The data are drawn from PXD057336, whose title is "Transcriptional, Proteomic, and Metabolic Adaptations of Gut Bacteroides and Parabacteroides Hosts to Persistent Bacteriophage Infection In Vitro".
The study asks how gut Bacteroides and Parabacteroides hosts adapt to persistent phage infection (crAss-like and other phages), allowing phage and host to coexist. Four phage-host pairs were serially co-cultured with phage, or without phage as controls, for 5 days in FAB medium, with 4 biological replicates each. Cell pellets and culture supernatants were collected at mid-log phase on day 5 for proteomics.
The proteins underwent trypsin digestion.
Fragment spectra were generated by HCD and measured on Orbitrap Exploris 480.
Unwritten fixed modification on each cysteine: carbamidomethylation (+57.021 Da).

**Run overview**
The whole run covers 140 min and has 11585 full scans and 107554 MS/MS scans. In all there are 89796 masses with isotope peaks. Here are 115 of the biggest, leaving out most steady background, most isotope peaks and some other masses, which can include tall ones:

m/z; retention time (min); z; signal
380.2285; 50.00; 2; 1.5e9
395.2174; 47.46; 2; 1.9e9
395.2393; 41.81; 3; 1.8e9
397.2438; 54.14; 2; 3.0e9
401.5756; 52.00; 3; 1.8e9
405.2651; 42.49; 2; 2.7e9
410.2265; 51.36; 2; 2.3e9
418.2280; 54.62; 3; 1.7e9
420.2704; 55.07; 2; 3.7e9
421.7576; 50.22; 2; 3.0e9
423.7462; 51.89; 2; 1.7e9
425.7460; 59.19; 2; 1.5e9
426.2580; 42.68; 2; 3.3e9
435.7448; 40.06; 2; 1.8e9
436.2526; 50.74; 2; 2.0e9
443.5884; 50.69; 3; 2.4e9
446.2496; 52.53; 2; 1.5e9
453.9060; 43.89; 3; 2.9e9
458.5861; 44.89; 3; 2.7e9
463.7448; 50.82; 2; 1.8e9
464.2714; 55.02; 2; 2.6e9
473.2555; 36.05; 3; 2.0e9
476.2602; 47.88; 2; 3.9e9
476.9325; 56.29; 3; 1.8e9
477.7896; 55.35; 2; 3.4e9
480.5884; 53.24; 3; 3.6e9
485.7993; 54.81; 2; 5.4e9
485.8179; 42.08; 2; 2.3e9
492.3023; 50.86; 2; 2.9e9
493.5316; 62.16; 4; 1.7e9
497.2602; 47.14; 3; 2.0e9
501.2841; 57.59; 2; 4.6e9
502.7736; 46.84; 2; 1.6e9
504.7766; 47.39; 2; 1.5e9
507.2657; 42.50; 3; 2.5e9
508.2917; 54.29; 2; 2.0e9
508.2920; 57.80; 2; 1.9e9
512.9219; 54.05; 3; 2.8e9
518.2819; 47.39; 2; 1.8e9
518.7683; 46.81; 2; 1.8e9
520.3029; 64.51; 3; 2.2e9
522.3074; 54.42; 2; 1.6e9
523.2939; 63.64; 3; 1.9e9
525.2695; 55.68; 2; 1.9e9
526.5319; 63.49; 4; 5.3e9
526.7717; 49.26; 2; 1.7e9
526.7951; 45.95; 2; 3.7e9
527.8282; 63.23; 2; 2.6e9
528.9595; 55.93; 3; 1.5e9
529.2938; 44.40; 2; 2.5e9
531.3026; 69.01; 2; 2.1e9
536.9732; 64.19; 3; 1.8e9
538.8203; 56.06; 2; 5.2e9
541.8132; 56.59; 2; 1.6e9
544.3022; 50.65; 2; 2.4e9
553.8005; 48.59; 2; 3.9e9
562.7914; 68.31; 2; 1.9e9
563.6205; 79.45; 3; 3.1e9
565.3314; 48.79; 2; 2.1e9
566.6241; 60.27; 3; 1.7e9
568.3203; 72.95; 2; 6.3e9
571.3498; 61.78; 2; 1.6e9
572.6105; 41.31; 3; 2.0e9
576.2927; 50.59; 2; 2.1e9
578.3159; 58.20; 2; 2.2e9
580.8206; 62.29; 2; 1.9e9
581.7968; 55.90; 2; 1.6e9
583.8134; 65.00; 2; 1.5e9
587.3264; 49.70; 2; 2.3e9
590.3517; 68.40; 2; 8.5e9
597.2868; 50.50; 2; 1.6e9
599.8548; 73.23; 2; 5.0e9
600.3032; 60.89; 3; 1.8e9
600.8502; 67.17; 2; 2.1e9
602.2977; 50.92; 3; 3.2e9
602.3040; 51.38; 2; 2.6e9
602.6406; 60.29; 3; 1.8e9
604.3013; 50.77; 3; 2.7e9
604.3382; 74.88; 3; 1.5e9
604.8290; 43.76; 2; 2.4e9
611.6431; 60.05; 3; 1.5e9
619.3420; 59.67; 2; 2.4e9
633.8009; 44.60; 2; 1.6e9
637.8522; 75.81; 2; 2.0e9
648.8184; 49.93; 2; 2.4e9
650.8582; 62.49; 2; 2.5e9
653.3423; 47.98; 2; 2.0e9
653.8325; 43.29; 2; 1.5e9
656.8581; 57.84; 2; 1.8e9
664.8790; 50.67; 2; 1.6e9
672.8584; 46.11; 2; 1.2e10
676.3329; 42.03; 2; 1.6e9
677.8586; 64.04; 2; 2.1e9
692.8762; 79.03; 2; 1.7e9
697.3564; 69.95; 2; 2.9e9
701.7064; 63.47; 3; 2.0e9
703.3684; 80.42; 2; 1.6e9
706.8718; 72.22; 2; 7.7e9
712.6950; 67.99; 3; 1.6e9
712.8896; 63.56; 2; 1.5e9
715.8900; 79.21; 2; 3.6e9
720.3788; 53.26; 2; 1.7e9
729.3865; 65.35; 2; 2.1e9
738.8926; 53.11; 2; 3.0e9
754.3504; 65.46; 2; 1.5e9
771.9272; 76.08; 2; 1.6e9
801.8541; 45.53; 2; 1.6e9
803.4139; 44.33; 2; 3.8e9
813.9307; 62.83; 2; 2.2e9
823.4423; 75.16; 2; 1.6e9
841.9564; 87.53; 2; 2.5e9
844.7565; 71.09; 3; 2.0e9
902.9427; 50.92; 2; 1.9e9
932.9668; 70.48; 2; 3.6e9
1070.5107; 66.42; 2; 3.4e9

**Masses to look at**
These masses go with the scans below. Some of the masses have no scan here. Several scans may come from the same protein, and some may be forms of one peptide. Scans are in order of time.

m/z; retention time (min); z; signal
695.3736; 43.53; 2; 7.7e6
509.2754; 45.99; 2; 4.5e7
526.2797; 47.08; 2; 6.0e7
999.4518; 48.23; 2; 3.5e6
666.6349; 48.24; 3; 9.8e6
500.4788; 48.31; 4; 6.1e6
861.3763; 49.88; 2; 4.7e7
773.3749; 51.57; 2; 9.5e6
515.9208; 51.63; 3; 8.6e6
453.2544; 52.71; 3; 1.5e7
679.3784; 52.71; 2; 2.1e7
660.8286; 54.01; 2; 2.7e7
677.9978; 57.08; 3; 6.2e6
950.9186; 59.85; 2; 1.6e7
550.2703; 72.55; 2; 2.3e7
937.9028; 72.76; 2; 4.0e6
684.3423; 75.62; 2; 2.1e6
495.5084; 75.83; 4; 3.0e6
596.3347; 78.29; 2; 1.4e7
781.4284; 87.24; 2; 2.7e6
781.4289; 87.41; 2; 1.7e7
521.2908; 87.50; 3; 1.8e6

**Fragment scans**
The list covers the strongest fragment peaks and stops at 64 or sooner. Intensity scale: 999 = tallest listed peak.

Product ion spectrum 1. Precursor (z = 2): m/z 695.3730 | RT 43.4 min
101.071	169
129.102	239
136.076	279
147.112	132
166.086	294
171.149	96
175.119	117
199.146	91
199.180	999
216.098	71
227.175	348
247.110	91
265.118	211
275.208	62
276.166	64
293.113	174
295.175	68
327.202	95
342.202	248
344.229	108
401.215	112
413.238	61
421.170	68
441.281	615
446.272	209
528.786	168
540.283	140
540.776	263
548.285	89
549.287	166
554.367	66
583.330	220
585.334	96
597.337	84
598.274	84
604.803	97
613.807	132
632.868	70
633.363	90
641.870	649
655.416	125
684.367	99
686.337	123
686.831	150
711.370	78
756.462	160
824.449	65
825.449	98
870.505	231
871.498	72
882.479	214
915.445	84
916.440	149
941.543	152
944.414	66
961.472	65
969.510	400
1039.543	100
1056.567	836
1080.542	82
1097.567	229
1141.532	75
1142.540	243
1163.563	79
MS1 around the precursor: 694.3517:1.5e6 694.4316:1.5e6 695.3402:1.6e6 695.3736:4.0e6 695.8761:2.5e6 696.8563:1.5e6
Identified fragments: none made
Leading candidate: no peptide assigned

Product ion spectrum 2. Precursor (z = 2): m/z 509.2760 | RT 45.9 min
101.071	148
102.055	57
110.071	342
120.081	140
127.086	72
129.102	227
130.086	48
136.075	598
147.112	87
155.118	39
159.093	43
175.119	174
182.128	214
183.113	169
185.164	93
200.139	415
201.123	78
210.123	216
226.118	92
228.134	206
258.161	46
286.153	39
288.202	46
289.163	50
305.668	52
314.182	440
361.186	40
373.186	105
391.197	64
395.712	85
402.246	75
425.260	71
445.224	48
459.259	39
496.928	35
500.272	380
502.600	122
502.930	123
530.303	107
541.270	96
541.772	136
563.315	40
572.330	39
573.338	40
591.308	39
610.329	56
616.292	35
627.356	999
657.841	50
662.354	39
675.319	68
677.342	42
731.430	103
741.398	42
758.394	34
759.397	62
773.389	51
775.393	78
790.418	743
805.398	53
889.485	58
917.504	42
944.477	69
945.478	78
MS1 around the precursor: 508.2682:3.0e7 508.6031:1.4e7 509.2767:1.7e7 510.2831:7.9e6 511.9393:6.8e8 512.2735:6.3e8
Identified fragments:
- y5, 627.36
- y6, 790.42
- Y immonium, 136.08
- y5 2+, 314.18
- a2, 200.14
- precursor-H2O 2+, 500.27
- b2-H2O, 210.12
- b2, 228.13
- y1, 175.12
- a1, 101.07
- y4, 530.30
- b3-H2O, 373.19
- internal PQ, 226.12
- y6 2+, 395.71
- y3, 402.25
- b3, 391.20
- y7, 889.49
- y5-NH3, 610.33
- y5-NH3 2+, 305.67
- y6-NH3, 773.39
- y2, 289.16
Leading candidate: QVYPQINR (confidence 99%)

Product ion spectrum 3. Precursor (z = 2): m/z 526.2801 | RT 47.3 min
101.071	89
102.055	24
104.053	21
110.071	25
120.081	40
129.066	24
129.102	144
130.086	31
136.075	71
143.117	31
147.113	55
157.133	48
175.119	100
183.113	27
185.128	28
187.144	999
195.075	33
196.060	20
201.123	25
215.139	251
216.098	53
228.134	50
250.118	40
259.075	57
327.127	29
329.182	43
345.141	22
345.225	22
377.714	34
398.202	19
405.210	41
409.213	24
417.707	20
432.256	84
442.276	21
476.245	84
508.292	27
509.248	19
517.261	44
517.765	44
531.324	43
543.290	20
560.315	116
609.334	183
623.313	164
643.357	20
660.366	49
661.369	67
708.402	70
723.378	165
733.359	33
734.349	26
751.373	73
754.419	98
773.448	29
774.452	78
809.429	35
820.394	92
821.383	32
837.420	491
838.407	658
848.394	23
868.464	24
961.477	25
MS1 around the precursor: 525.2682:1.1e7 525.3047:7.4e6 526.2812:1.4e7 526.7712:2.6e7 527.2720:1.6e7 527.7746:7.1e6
Identified fragments:
- a2, 187.14
- y7, 837.42
- b2, 215.14
- y6, 723.38
- y5, 560.32
- y1, 175.12
- y7-NH3, 820.39
- Q immonium, 101.07
- y4, 432.26
- Y immonium, 136.08
- internal QS, 216.10
- internal LN, 228.13
- precursor-NH3 2+, 517.77
- b3, 329.18
- y3, 345.23
- y5-NH3, 543.29
Leading candidate: TLNYQSGLR (confidence 99%)

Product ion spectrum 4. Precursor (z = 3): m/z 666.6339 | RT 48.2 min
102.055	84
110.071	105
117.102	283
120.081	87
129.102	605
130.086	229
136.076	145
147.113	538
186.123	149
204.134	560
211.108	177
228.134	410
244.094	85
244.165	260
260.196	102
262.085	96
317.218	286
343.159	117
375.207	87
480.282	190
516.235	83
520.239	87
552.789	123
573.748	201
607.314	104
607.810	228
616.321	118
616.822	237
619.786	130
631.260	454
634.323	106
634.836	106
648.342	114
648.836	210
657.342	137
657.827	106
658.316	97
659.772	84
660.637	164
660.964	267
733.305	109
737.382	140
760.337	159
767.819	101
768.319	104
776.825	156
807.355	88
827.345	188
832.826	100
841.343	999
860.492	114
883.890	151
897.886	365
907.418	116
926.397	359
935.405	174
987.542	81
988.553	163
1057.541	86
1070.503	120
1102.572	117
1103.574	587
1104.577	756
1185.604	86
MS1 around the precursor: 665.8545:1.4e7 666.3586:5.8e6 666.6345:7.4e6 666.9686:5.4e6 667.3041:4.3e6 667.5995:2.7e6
Identified fragments:
- b14 2+, 841.34
- y1-H2O, 129.10
- y2, 204.13
- y1, 147.11
- b10 2+, 631.26
- b15 2+, 897.89
- b16 2+, 926.40
- y3, 317.22
- precursor-NH3 3+, 660.96
- y1-NH3, 130.09
- b9 2+, 573.75
- precursor-H2O 3+, 660.64
- b6, 760.34
- b13 2+, 776.83
- y2-H2O, 186.12
- Y immonium, 136.08
- y7, 737.38
- y11 2+, 619.79
- b12 2+, 733.31
- b13-H2O 2+ 13C, 768.32
- b13-H2O 2+, 767.82
- b14-NH3 2+, 832.83
- y14 2+, 807.36
- F immonium, 120.08
- b11 2+, 659.77
- E immonium, 102.06
- b8 2+, 516.24
Leading candidate: NRNPYDRDDDGFSELGK (confidence 99%)
Further peaks fit a co-eluting peptide: VQDGADAVKDALK, 2+, precursor 665.35. Ions: b2 228.13, y2 260.20, b3 343.16, y10 987.54, b11 1070.50, y11 1102.57

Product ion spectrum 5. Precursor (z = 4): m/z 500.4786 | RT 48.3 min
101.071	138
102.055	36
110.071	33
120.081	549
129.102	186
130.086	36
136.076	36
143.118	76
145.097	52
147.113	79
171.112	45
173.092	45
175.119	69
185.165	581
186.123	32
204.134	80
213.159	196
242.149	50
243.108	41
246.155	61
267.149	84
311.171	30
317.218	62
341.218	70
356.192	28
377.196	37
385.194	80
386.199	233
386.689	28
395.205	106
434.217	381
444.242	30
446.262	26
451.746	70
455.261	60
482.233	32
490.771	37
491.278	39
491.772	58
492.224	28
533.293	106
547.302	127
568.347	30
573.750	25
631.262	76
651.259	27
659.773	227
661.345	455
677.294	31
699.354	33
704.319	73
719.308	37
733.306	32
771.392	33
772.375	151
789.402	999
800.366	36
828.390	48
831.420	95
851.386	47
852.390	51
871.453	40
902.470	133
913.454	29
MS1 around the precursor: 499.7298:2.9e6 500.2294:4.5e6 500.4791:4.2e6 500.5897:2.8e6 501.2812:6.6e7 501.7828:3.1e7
Identified fragments:
- F immonium, 120.08
- b11 2+, 659.77
- y1-H2O, 129.10
- y5, 533.29
- y5 2+, 267.15
- y2, 204.13
- b3, 385.19
- y1, 147.11
- b10 2+, 631.26
- y3, 317.22
- E immonium, 102.06
- y1-NH3, 130.09
- Y immonium, 136.08
- y2-H2O, 186.12
- b12 2+, 733.31
- y12 2+, 677.29
- b11-NH3 2+, 651.26
- y4, 446.26
- b9 2+, 573.75
Leading candidate: NRNPYDRDDDGFSELGK picked at isotope +1 (confidence 99%)

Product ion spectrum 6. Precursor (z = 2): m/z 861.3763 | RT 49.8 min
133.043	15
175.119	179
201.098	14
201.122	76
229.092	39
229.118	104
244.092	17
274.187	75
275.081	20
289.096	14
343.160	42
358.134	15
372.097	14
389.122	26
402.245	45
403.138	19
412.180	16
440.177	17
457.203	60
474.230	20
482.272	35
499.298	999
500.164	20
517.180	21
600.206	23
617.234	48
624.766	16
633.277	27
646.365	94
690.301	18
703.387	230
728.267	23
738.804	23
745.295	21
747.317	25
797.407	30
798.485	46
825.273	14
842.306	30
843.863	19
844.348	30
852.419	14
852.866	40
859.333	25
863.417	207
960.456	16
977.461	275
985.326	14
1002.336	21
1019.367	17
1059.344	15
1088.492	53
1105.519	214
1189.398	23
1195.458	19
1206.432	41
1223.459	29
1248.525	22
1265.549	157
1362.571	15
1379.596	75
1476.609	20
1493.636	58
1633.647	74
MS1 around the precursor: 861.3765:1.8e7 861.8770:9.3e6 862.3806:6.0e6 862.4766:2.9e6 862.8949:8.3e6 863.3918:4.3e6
Identified fragments:
- y4, 499.30
- y8, 977.46
- y6, 703.39
- y9, 1105.52
- y7, 863.42
- y1, 175.12
- y10, 1265.55
- b2, 229.12
- y5, 646.37
- a2, 201.12
- y11, 1379.60
- y2, 274.19
- b4, 457.20
- y12, 1493.64
- y9-NH3, 1088.49
- b5, 617.23
- y3, 402.25
- b3, 343.16
- b10-NH3, 1206.43
- precursor-NH3 2+, 852.87
- internal NN, 229.09
- y4-NH3, 482.27
- b7-NH3, 842.31
- b10, 1223.46
- y10 2+, 633.28
- internal NNC, 389.12
- b7, 859.33
- y12 2+, 747.32
- b6-NH3, 728.27
- b5-NH3, 600.21
- y12-NH3 2+, 738.80
- y10-NH3, 1248.53
- b6, 745.30
- internal NNCQ, 517.18
- b8-NH3, 1002.34
- internal NC, 275.08
- y12-NH3, 1476.61
- internal NCQ, 403.14
- a10, 1195.46
- y11 2+, 690.30
- b4-NH3, 440.18
- b8, 1019.37
- internal EN, 244.09
- y10-NH3 2+, 624.77
- internal ENN, 358.13
- C(cam) immonium, 133.04
- y11-NH3, 1362.57
- internal NN-CO, 201.10
- internal CQ, 289.10
Leading candidate: VENNCQNCGFPQVR (confidence 99%)

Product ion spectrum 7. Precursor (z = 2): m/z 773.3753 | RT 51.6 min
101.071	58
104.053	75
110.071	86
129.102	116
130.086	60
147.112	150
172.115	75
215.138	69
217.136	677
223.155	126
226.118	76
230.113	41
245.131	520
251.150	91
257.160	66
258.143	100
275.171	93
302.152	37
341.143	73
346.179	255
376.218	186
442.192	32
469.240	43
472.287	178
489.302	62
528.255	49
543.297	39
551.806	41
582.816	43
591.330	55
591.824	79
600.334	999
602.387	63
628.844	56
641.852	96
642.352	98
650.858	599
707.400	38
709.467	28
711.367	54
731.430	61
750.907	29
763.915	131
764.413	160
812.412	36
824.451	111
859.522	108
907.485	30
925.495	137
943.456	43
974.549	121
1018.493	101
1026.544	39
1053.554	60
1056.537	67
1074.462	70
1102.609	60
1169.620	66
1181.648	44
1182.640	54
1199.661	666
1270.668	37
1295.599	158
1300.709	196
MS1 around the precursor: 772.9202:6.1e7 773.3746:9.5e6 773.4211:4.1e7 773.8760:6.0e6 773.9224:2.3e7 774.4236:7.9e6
Identified fragments:
- y4, 472.29
- y12, 1295.60
- a2, 223.16
- y9, 1018.49
- b2, 251.15
- H immonium, 110.07
- b10, 1074.46
- b5, 528.26
Leading candidate: HIGGYPGNYDPSIR (confidence 60%)
Further peaks fit a co-eluting peptide: MITPQDKELLTQK, 2+, precursor 772.92. Ions: y1 147.11, b2 245.13, y2 275.17, b3 346.18, y3 376.22, y4 489.30, y5 602.39, y6 731.43, y7 859.52, b8 943.46, y8 974.55, b9 1056.54, y9 1102.61, b10 1169.62, y10 1199.66, b11 1270.67, y11 1300.71

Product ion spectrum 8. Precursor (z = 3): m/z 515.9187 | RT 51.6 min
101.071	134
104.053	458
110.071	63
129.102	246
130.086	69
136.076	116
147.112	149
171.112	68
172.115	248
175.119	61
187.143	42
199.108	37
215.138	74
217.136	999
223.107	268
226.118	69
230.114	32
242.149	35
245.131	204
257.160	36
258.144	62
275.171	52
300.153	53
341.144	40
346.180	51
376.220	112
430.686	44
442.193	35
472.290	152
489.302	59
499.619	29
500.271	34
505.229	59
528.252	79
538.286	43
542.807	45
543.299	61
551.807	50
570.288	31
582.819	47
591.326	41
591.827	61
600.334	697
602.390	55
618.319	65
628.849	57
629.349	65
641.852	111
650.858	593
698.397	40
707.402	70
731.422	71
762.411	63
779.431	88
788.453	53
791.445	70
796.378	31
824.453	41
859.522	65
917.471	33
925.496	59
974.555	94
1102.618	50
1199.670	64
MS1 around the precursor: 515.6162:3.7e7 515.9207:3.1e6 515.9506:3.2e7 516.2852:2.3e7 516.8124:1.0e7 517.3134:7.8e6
Identified fragments:
- y4, 472.29
- Y immonium, 136.08
- b5, 528.25
- H immonium, 110.07
- y1, 175.12
- b8, 796.38
- y5-NH3, 570.29
Leading candidate: HIGGYPGNYDPSIR (confidence 90%)
Further peaks fit a co-eluting peptide: MITPQDKELLTQK, 3+, precursor 515.62. Ions: y1 147.11, b2 245.13, y2 275.17, b3 346.18, y3 376.22, y4 489.30, y5 602.39, y7 859.52, y8 974.56, y9 1102.62, y10 1199.67

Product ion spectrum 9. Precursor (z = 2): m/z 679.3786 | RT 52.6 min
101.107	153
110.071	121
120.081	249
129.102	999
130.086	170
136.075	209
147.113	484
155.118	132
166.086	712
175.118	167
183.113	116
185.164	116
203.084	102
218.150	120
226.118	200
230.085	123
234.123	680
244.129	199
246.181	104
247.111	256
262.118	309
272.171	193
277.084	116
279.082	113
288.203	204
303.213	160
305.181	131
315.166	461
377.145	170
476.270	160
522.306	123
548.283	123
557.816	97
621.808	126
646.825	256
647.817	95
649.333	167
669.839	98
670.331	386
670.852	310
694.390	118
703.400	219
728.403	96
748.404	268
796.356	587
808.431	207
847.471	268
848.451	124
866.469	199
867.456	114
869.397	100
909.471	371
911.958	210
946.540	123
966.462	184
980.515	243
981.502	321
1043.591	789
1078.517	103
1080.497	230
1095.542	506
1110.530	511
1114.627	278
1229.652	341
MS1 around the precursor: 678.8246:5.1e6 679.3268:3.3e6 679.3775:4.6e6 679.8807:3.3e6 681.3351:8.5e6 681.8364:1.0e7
Identified fragments:
- y1-H2O, 129.10
- y10, 1043.59
- y1, 147.11
- b3, 315.17
- y12, 1229.65
- y11, 1114.63
- y7, 748.40
- y8, 847.47
- b2-H2O, 226.12
- b2, 244.13
- y1-NH3, 130.09
- y6, 649.33
- a1, 101.11
- y3, 305.18
- y9, 946.54
- y2, 218.15
- y11 2+, 557.82
Leading candidate: KDAPVVVNVMSAK (confidence 99%)
Further peaks fit a co-eluting peptide: NFDATNYIDRK, 2+, precursor 678.83. Ions: b2 262.12, y2 303.21, b3 377.15, y5 694.39, y6 808.43, y8 980.52, y9 1095.54

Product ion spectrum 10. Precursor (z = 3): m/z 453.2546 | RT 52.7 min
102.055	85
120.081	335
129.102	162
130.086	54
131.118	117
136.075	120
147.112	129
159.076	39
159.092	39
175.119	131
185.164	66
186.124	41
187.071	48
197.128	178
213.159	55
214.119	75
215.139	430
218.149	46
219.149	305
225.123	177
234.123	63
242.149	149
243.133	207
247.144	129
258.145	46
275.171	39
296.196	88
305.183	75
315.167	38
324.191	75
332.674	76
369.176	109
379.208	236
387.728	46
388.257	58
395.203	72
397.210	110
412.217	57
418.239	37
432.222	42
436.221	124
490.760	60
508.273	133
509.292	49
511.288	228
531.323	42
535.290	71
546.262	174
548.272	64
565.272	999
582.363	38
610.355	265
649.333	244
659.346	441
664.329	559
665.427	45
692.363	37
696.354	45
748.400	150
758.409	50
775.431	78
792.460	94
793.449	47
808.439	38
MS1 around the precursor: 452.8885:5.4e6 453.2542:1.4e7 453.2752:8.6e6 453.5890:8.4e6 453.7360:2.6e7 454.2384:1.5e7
Same neutral mass as scan 9, in a different charge state and at about the same time. Shared peaks include that scan's b3, y1, y2, y3, y6 and y7.
Identified fragments:
- b6, 610.36
- y6, 649.33
- b5, 511.29
- y1-H2O, 129.10
- y7, 748.40
- b5-H2O 2+, 247.14
- y1, 147.11
- y4, 436.22
- y3, 305.18
- y5, 535.29
- b4, 412.22
- y1-NH3, 130.09
- y2, 218.15
- a6, 582.36
- b3, 315.17
Leading candidate: KDAPVVVNVMSAK (confidence 99%)

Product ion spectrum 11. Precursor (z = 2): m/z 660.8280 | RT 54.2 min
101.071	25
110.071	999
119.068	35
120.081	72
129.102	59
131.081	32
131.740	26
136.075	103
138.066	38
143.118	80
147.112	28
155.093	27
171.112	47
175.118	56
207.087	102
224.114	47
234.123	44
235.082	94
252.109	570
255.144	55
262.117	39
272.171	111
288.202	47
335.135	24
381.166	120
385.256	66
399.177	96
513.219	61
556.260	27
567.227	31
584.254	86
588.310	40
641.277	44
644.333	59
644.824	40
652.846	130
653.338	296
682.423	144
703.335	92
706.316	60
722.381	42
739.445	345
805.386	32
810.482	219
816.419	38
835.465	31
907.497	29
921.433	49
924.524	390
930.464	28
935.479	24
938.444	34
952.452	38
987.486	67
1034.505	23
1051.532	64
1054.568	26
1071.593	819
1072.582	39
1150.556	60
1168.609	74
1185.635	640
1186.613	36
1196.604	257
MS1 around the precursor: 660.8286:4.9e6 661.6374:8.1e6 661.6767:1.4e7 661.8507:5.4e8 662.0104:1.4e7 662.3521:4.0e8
Identified fragments:
- Y immonium, 136.08
- y6, 703.34
- a2, 143.12
- y9, 987.49
- y10, 1150.56
- y1, 175.12
- y2, 288.20
- b2, 171.11
- y5, 588.31
- y7, 816.42
- y8, 930.46
- Q immonium, 101.07
Leading candidate: AVYGNIDGQDIR (confidence 90%)

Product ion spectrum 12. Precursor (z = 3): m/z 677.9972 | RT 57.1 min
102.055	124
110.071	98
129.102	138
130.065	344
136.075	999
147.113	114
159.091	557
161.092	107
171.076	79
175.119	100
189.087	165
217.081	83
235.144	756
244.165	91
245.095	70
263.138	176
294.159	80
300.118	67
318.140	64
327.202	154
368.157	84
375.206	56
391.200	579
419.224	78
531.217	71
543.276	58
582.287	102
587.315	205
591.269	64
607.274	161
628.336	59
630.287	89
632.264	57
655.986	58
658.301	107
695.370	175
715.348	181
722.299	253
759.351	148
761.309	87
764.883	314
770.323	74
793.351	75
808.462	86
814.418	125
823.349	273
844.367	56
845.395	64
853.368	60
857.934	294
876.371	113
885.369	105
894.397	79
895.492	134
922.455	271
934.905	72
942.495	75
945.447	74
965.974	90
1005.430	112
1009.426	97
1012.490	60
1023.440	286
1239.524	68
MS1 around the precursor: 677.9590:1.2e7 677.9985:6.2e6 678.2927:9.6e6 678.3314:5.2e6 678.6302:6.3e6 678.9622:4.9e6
Identified fragments:
- y13 2+, 764.88
- y15 2+, 857.93
- y16 2+, 922.46
- y5, 587.32
- y12 2+, 715.35
- b2, 189.09
- y14 2+, 814.42
- E immonium, 102.06
- a2, 161.09
- y1, 175.12
- y17 2+, 965.97
- y5 2+, 294.16
- b2-H2O, 171.08
- b3-H2O, 300.12
- y7, 845.40
Leading candidate: TSESVVGRELEEEPSIDR (confidence 99%)
Further peaks fit a co-eluting peptide: YVETHYTEWTDTDPM(ox)K, 3+, precursor 677.96. Ions: y1 147.11, b2 263.14, y3 391.20, y5 607.27, b5 630.29, y6 722.30, b6 793.35, y7 823.35, b7 894.40, y8 1009.43, b8 1023.44, y10 1239.52

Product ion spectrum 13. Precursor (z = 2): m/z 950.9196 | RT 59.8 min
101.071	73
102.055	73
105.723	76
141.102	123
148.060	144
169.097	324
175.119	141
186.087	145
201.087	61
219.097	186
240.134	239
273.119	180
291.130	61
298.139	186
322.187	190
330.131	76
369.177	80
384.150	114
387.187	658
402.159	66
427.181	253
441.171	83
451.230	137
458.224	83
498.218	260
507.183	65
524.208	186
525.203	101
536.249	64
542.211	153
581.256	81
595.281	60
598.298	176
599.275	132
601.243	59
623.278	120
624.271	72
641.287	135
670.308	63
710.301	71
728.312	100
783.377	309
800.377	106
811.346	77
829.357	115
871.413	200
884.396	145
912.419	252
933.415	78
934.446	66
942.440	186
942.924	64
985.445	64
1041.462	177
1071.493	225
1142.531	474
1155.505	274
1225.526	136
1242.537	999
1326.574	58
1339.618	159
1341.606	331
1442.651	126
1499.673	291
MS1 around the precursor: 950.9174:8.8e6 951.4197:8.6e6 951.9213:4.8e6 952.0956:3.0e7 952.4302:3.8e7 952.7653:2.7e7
Identified fragments:
- y10, 1242.54
- y11, 1341.61
- y6, 783.38
- y13, 1499.67
- y9, 1155.51
- y7, 912.42
- y2, 322.19
- internal SGQ, 273.12
- y8, 1041.46
- y4, 598.30
- internal GQ, 186.09
- y1, 175.12
- y3, 451.23
- b7-H2O, 641.29
- y12, 1442.65
- b4-H2O, 384.15
- b5-H2O, 441.17
- a1, 102.06
- Q immonium, 101.07
- b4, 402.16
Leading candidate: ESGQGTVSNEEGQFEFR (confidence 99%)

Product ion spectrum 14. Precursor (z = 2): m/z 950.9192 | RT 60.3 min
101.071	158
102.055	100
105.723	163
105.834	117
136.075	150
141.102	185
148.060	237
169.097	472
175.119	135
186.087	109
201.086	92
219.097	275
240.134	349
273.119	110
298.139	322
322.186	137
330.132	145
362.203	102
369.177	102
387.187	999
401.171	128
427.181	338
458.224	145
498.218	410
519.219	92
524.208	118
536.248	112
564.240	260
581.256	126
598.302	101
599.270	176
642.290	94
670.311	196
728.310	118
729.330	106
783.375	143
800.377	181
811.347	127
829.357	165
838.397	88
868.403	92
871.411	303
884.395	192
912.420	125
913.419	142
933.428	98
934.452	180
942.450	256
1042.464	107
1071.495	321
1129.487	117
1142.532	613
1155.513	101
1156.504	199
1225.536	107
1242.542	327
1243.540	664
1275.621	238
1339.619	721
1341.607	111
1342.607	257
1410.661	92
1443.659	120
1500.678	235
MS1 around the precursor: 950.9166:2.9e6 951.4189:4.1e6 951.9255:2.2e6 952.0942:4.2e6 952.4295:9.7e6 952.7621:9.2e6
The same precursor as scan 13 and at about the same time. Shared peaks include scan 13's y1, y2, y4, y6, y7, y9, y10 and y11.
Identified fragments:
- y10, 1242.54
- Q immonium, 101.07
- y6, 783.38
- y7 13C, 913.42
- y2, 322.19
- y1, 175.12
- y7, 912.42
- b8-H2O, 728.31
- y11, 1341.61
- y9, 1155.51
- y4, 598.30
- a1, 102.06
Leading candidate: ESGQGTVSNEEGQFEFR (confidence 90%)

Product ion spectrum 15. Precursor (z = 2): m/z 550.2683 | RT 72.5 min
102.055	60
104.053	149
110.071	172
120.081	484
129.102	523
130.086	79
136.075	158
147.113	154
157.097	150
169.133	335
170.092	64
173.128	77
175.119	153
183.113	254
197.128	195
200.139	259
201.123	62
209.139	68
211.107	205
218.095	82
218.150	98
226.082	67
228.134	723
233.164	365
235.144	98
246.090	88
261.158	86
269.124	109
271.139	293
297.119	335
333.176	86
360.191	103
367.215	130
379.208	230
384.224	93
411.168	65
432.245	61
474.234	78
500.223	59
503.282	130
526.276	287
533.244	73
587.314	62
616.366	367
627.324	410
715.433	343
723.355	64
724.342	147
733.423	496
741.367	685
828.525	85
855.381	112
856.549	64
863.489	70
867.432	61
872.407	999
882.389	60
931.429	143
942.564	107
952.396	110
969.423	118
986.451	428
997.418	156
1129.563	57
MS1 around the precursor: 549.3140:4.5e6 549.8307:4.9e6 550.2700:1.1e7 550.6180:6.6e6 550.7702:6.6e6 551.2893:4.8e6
Identified fragments:
- y7, 872.41
- b2, 228.13
- y6, 741.37
- F immonium, 120.08
- y8, 986.45
- y5, 627.32
- y4, 526.28
- a2, 200.14
- y3, 379.21
- b2-NH3, 211.11
- y1, 175.12
- M immonium, 104.05
- y6-NH3, 724.34
- y8-NH3, 969.42
- y7-NH3, 855.38
- internal NM, 246.09
- internal NM-CO, 218.10
- y6-H2O, 723.36
Leading candidate: LNMNTFGFR (confidence 99%)
Further peaks fit a co-eluting peptide: GVNLVLAVDAK, 2+, precursor 549.83. Ions: y1 147.11, b2 157.10, y2 218.15, b3 271.14, y3 333.18, b4 384.22, y4 432.25, y5 503.28, y6 616.37, y7 715.43, y9 942.56

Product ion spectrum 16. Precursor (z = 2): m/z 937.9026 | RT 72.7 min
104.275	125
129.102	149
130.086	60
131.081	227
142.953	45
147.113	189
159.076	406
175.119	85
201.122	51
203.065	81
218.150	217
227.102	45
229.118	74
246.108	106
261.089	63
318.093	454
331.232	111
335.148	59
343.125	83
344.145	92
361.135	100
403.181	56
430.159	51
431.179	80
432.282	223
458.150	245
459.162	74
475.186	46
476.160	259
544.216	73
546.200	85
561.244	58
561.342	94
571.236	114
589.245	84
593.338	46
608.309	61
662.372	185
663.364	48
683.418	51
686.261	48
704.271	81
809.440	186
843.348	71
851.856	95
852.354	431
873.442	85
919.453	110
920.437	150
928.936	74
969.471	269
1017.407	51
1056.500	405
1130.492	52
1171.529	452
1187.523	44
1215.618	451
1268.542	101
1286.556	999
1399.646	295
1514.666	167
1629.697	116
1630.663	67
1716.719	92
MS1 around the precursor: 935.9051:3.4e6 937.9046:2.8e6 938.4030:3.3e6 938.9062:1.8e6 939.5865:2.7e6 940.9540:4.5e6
Identified fragments:
- y11, 1286.56
- internal SDD, 318.09
- y10, 1171.53
- b2, 159.08
- y9, 1056.50
- y12, 1399.65
- y8, 969.47
- b5, 476.16
- b5-H2O, 458.15
- a2, 131.08
- y4, 432.28
- y2, 218.15
- y1, 147.11
- y7, 809.44
- y6, 662.37
- y13, 1514.67
- y1-H2O, 129.10
- y14, 1629.70
- b6-H2O, 571.24
- y3, 331.23
- b3, 246.11
- y11-H2O, 1268.54
- b4, 361.14
- internal DDL, 344.15
- y15, 1716.72
- b6, 589.25
- b4-H2O, 343.13
- b7, 704.27
- internal SD, 203.07
- internal SDDL, 431.18
- internal DL, 229.12
- y1-NH3, 130.09
- y2-NH3, 201.12
- b7-H2O, 686.26
Leading candidate: SASDDLDDSCFTETLAK (confidence 99%)

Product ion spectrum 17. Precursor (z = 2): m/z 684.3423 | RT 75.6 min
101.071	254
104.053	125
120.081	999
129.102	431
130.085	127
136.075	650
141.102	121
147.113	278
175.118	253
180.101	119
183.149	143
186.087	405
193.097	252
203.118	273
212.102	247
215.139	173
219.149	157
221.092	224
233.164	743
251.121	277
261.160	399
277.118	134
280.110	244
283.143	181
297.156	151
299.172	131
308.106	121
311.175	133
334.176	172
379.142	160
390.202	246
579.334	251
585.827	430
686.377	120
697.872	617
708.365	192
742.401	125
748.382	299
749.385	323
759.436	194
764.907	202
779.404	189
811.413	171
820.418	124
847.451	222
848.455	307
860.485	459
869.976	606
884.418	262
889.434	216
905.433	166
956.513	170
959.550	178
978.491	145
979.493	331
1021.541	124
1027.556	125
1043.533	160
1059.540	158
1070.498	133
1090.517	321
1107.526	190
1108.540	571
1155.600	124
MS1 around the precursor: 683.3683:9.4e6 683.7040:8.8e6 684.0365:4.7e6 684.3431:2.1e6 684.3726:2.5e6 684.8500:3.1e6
Identified fragments:
- F immonium, 120.08
- a2, 233.16
- y1-H2O, 129.10
- b2, 261.16
- y10-NH3, 1090.52
- y7, 748.38
- y1, 147.11
- b3, 390.20
- y8, 847.45
- y10, 1107.53
- y9, 978.49
- y1-NH3, 130.09
- M immonium, 104.05
Leading candidate: LFEMVNSTDLAK (confidence 90%)

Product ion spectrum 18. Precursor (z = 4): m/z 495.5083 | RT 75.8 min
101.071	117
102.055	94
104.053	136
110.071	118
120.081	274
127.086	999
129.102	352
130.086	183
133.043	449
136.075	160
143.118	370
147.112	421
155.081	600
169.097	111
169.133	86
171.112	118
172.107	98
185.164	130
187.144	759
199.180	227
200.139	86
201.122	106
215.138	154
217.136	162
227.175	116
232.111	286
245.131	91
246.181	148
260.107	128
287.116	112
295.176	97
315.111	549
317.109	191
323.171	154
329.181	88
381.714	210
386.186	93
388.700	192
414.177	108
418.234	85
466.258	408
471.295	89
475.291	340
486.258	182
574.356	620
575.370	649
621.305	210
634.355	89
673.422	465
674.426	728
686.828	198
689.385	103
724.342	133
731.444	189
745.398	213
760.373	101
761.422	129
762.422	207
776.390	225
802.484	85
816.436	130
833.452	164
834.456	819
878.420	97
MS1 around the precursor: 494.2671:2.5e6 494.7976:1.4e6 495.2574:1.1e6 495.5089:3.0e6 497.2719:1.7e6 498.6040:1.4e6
Identified fragments:
- a2, 187.14
- y1, 147.11
- y1-H2O, 129.10
- F immonium, 120.08
- y7, 745.40
- y1-NH3, 130.09
- b2, 215.14
- M immonium, 104.05
- y8, 816.44
- H immonium, 110.07
Leading candidate: TLDMLHINPGAAGISGFHK (confidence 60%)

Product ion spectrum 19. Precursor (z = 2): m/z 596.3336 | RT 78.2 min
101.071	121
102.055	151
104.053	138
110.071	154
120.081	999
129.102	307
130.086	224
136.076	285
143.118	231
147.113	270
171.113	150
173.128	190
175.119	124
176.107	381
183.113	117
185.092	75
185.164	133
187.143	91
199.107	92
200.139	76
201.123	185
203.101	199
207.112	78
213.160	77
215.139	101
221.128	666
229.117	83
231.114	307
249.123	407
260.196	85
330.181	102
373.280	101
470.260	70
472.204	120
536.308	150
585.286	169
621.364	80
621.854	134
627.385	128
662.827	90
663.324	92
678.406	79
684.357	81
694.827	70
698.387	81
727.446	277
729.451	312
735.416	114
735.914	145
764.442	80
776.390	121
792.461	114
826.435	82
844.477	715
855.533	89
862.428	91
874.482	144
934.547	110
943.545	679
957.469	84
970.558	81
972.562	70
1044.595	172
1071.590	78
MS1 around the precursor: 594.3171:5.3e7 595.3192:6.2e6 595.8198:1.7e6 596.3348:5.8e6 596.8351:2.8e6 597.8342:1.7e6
Identified fragments:
- F immonium, 120.08
- y8, 844.48
- y9, 943.55
- a2, 221.13
- b2, 249.12
- y7, 729.45
- y1-H2O, 129.10
- b2-H2O, 231.11
- y1, 147.11
- y1-NH3, 130.09
- internal TV-CO, 173.13
- internal TV, 201.12
- y10, 1044.60
- E immonium, 102.06
- internal VL-CO, 185.16
- internal TV-H2O, 183.11
- b3-H2O, 330.18
- y3, 373.28
- y2, 260.20
- internal EV, 229.12
- internal VL, 213.16
Leading candidate: FTVDGAEVLIK (confidence 99%)

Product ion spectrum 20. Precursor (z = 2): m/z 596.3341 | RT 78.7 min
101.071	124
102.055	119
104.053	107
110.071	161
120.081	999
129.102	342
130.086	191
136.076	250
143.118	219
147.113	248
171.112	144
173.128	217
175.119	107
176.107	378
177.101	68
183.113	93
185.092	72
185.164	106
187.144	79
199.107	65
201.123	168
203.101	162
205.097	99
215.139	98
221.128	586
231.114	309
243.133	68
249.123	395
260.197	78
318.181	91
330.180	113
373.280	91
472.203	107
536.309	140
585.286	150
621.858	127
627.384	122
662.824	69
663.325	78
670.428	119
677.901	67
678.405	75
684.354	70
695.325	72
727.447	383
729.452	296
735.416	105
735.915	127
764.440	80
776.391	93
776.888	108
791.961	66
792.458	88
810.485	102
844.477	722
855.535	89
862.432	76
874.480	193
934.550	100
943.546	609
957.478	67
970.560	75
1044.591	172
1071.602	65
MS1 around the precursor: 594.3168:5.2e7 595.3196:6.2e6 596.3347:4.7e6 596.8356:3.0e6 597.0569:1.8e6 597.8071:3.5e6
Same precursor as scan 19 and at about the same time. Shared peaks include that scan's b2, y1, y2, y3, y7, y8, y9 and y10.
Identified fragments:
- F immonium, 120.08
- y8, 844.48
- y9, 943.55
- a2, 221.13
- b2, 249.12
- y1-H2O, 129.10
- b2-H2O, 231.11
- y7, 729.45
- y1, 147.11
- internal TV-CO, 173.13
- y1-NH3, 130.09
- y10, 1044.59
- internal TV, 201.12
- E immonium, 102.06
- b3-H2O, 330.18
- internal TV-H2O, 183.11
- y3, 373.28
- y2, 260.20
Leading candidate: FTVDGAEVLIK (confidence 99%)
Further peaks fit a co-eluting peptide: TTIDLGIHGLHPELIR, 3+, precursor 595.67. Ions: y1 175.12, b2 203.10, y5 627.38, y6 764.44, y8 934.55, y9 1071.60

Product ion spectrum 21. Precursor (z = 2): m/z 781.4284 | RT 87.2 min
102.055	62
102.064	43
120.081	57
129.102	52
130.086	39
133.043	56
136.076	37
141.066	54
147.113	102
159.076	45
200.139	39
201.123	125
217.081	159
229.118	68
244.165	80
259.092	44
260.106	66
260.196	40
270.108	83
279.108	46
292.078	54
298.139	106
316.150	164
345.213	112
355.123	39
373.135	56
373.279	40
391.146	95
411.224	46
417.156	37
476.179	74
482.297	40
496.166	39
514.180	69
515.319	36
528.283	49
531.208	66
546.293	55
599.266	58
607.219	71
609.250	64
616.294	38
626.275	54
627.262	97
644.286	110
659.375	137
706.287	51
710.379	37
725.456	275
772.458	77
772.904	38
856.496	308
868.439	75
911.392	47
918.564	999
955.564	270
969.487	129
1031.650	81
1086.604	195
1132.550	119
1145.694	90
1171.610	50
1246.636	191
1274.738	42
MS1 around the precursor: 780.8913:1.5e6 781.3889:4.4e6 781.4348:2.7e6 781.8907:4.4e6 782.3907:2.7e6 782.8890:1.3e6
Identified fragments:
- y8, 918.56
- internal PYATIL, 659.38
- b6, 644.29
- y1, 147.11
- b6-NH3, 627.26
- y10, 1145.69
- b3-H2O, 270.11
- y9, 1031.65
- b5-NH3, 514.18
- b5, 531.21
- E immonium, 102.06
- internal EEN, 373.14
- internal PYATI, 546.29
- b6-H2O, 626.28
- b2-H2O, 141.07
- y1-H2O, 129.10
- b2, 159.08
- y11, 1274.74
- y3, 373.28
- y2, 260.20
- internal EEN-H2O, 355.12
- y1-NH3, 130.09
- a6, 616.29
- precursor-NH3 2+, 772.90
- b4, 417.16
- Y immonium, 136.08
Leading candidate: GTEENIPYATILIK (confidence 99%)
Further peaks fit a co-eluting peptide: TDVCMVMPIAVTPK, 2+, precursor 781.38. Ions: b2 217.08, y2 244.17, b3 316.15, y3 345.21, b4 476.18, y5 515.32, b5 607.22, b6 706.29, y7 725.46, y8 856.50, y9 955.56, y10 1086.60, y11 1246.64

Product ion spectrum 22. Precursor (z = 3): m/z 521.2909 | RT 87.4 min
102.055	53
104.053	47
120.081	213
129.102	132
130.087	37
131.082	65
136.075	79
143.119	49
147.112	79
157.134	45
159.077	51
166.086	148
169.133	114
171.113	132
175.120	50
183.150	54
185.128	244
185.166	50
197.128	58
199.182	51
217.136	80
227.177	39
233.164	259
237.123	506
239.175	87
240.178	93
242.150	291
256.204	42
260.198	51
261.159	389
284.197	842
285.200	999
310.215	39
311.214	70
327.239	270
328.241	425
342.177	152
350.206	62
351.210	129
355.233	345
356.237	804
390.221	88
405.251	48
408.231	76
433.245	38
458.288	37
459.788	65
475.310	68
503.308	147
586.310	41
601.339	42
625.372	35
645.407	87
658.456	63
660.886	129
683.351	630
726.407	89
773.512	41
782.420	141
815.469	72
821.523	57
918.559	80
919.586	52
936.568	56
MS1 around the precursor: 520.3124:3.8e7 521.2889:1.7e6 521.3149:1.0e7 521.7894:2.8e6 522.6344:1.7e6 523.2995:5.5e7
The same neutral mass as scan 21, in a different charge state and at about the same time. The peaks in common include that scan's b2, y1, y2 and y8.
Identified fragments:
- y5-H2O 2+, 285.20
- y1-H2O, 129.10
- y8, 918.56
- y1, 147.11
- Y immonium, 136.08
- y8 2+, 459.79
- a2, 131.08
- y6, 658.46
- y7, 821.52
- E immonium, 102.06
- b2, 159.08
- y2, 260.20
- y1-NH3, 130.09
Leading candidate: GTEENIPYATILIK (confidence 90%)

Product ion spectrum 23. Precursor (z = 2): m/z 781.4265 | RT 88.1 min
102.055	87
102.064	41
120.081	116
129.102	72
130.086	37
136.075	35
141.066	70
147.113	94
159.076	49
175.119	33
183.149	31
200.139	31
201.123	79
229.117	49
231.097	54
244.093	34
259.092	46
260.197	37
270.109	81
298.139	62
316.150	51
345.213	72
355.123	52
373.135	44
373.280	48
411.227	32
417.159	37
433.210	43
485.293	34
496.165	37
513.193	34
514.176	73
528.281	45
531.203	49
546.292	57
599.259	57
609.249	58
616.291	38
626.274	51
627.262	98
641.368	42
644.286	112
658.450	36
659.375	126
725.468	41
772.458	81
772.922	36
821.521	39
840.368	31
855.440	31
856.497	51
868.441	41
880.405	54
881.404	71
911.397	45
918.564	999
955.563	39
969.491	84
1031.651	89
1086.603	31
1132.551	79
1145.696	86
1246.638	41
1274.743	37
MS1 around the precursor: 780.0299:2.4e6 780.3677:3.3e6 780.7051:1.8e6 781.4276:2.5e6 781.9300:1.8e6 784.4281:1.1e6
The same precursor as scan 21. Recurring here: that scan's b6, y1, y2, y3, y8, y9, y10 and y11.
Identified fragments:
- y8, 918.56
- internal PYATIL, 659.38
- b6, 644.29
- b6-NH3, 627.26
- y1, 147.11
- y9, 1031.65
- E immonium, 102.06
- y10, 1145.70
- b3-H2O, 270.11
- b5-NH3, 514.18
- y1-H2O, 129.10
- b2-H2O, 141.07
- internal PYATI, 546.29
- internal TE, 231.10
- internal EEN-H2O, 355.12
- b6-H2O, 626.27
- b5, 531.20
- b2, 159.08
- y3, 373.28
- internal EE, 259.09
- internal EEN, 373.14
- internal PYAT, 433.21
- a6, 616.29
- b4, 417.16
- y2, 260.20
- y1-NH3, 130.09
- y11, 1274.74
- y6, 658.45
- Y immonium, 136.08
- b5-H2O, 513.19
- internal EN, 244.09
Leading candidate: GTEENIPYATILIK (confidence 99%)

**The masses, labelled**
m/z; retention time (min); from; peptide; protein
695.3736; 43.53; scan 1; unknown; -
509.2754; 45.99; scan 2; QVYPQINR; Phosphoesterase (A0A415N7J7)
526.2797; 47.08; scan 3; TLNYQSGLR; TonB-dependent receptor (A0AAQ0RTQ3)
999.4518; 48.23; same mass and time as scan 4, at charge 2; NRNPYDRDDDGFSELGK; TonB-dependent receptor (A0AAQ0RTQ3)
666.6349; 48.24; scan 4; NRNPYDRDDDGFSELGK; TonB-dependent receptor (A0AAQ0RTQ3)
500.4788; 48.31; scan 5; NRNPYDRDDDGFSELGK picked at isotope +1; TonB-dependent receptor (A0AAQ0RTQ3)
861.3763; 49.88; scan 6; VENNCQNCGFPQVR; TonB-dependent receptor (A0AAQ0RTQ3)
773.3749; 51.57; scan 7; HIGGYPGNYDPSIR (uncertain); Phosphoesterase (A0A415N7J7), if the peptide is right
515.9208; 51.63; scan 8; HIGGYPGNYDPSIR; Phosphoesterase (A0A415N7J7)
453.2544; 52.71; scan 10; KDAPVVVNVMSAK; TonB-dependent receptor (A0AAQ0RTQ3)
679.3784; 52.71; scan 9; KDAPVVVNVMSAK; TonB-dependent receptor (A0AAQ0RTQ3)
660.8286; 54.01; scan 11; AVYGNIDGQDIR; Phosphoesterase (A0A415N7J7)
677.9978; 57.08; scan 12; TSESVVGRELEEEPSIDR; Tetratricopeptide repeat protein (A0A412PGU3)
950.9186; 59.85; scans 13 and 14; ESGQGTVSNEEGQFEFR; TonB-dependent receptor (A0AAQ0RTQ3)
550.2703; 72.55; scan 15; LNMNTFGFR; TonB-dependent receptor (A0AAQ0RTQ3)
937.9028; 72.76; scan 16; SASDDLDDSCFTETLAK; Tetratricopeptide repeat protein (A0A412PGU3)
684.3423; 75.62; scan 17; LFEMVNSTDLAK; TonB-dependent receptor (A0AAQ0RTQ3)
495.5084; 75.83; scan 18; TLDMLHINPGAAGISGFHK (uncertain); Phosphoesterase (A0A415N7J7), if the peptide is right
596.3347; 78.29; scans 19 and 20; FTVDGAEVLIK; Phosphoesterase (A0A415N7J7)
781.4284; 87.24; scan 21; GTEENIPYATILIK; TonB-dependent receptor (A0AAQ0RTQ3)
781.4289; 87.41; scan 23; GTEENIPYATILIK; TonB-dependent receptor (A0AAQ0RTQ3)
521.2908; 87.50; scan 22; GTEENIPYATILIK; TonB-dependent receptor (A0AAQ0RTQ3)

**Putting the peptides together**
- Scans 2, 8, 11, 19 and 20: 4 peptides of Phosphoesterase (DWZ95_13725, A0A415N7J7, Bacteroides intestinalis). These scans cover residues 51-95 of its 163 residues. Scans 7 and 18 may belong here too.
- Scans 3, 4, 5, 6, 9, 10, 13, 14, 15, 17, 21, 22 and 23: 8 peptides of TonB-dependent receptor (DWX27_06960, A0AAQ0RTQ3, Bacteroides intestinalis). These scans cover residues 37-67, 126-173 and 285-310 of its 773 residues.
- Scans 12 and 16: 2 peptides of Tetratricopeptide repeat protein (DWX27_04320, A0A412PGU3, Bacteroides intestinalis). These scans cover residues 85-102 and 237-253 of its 299 residues.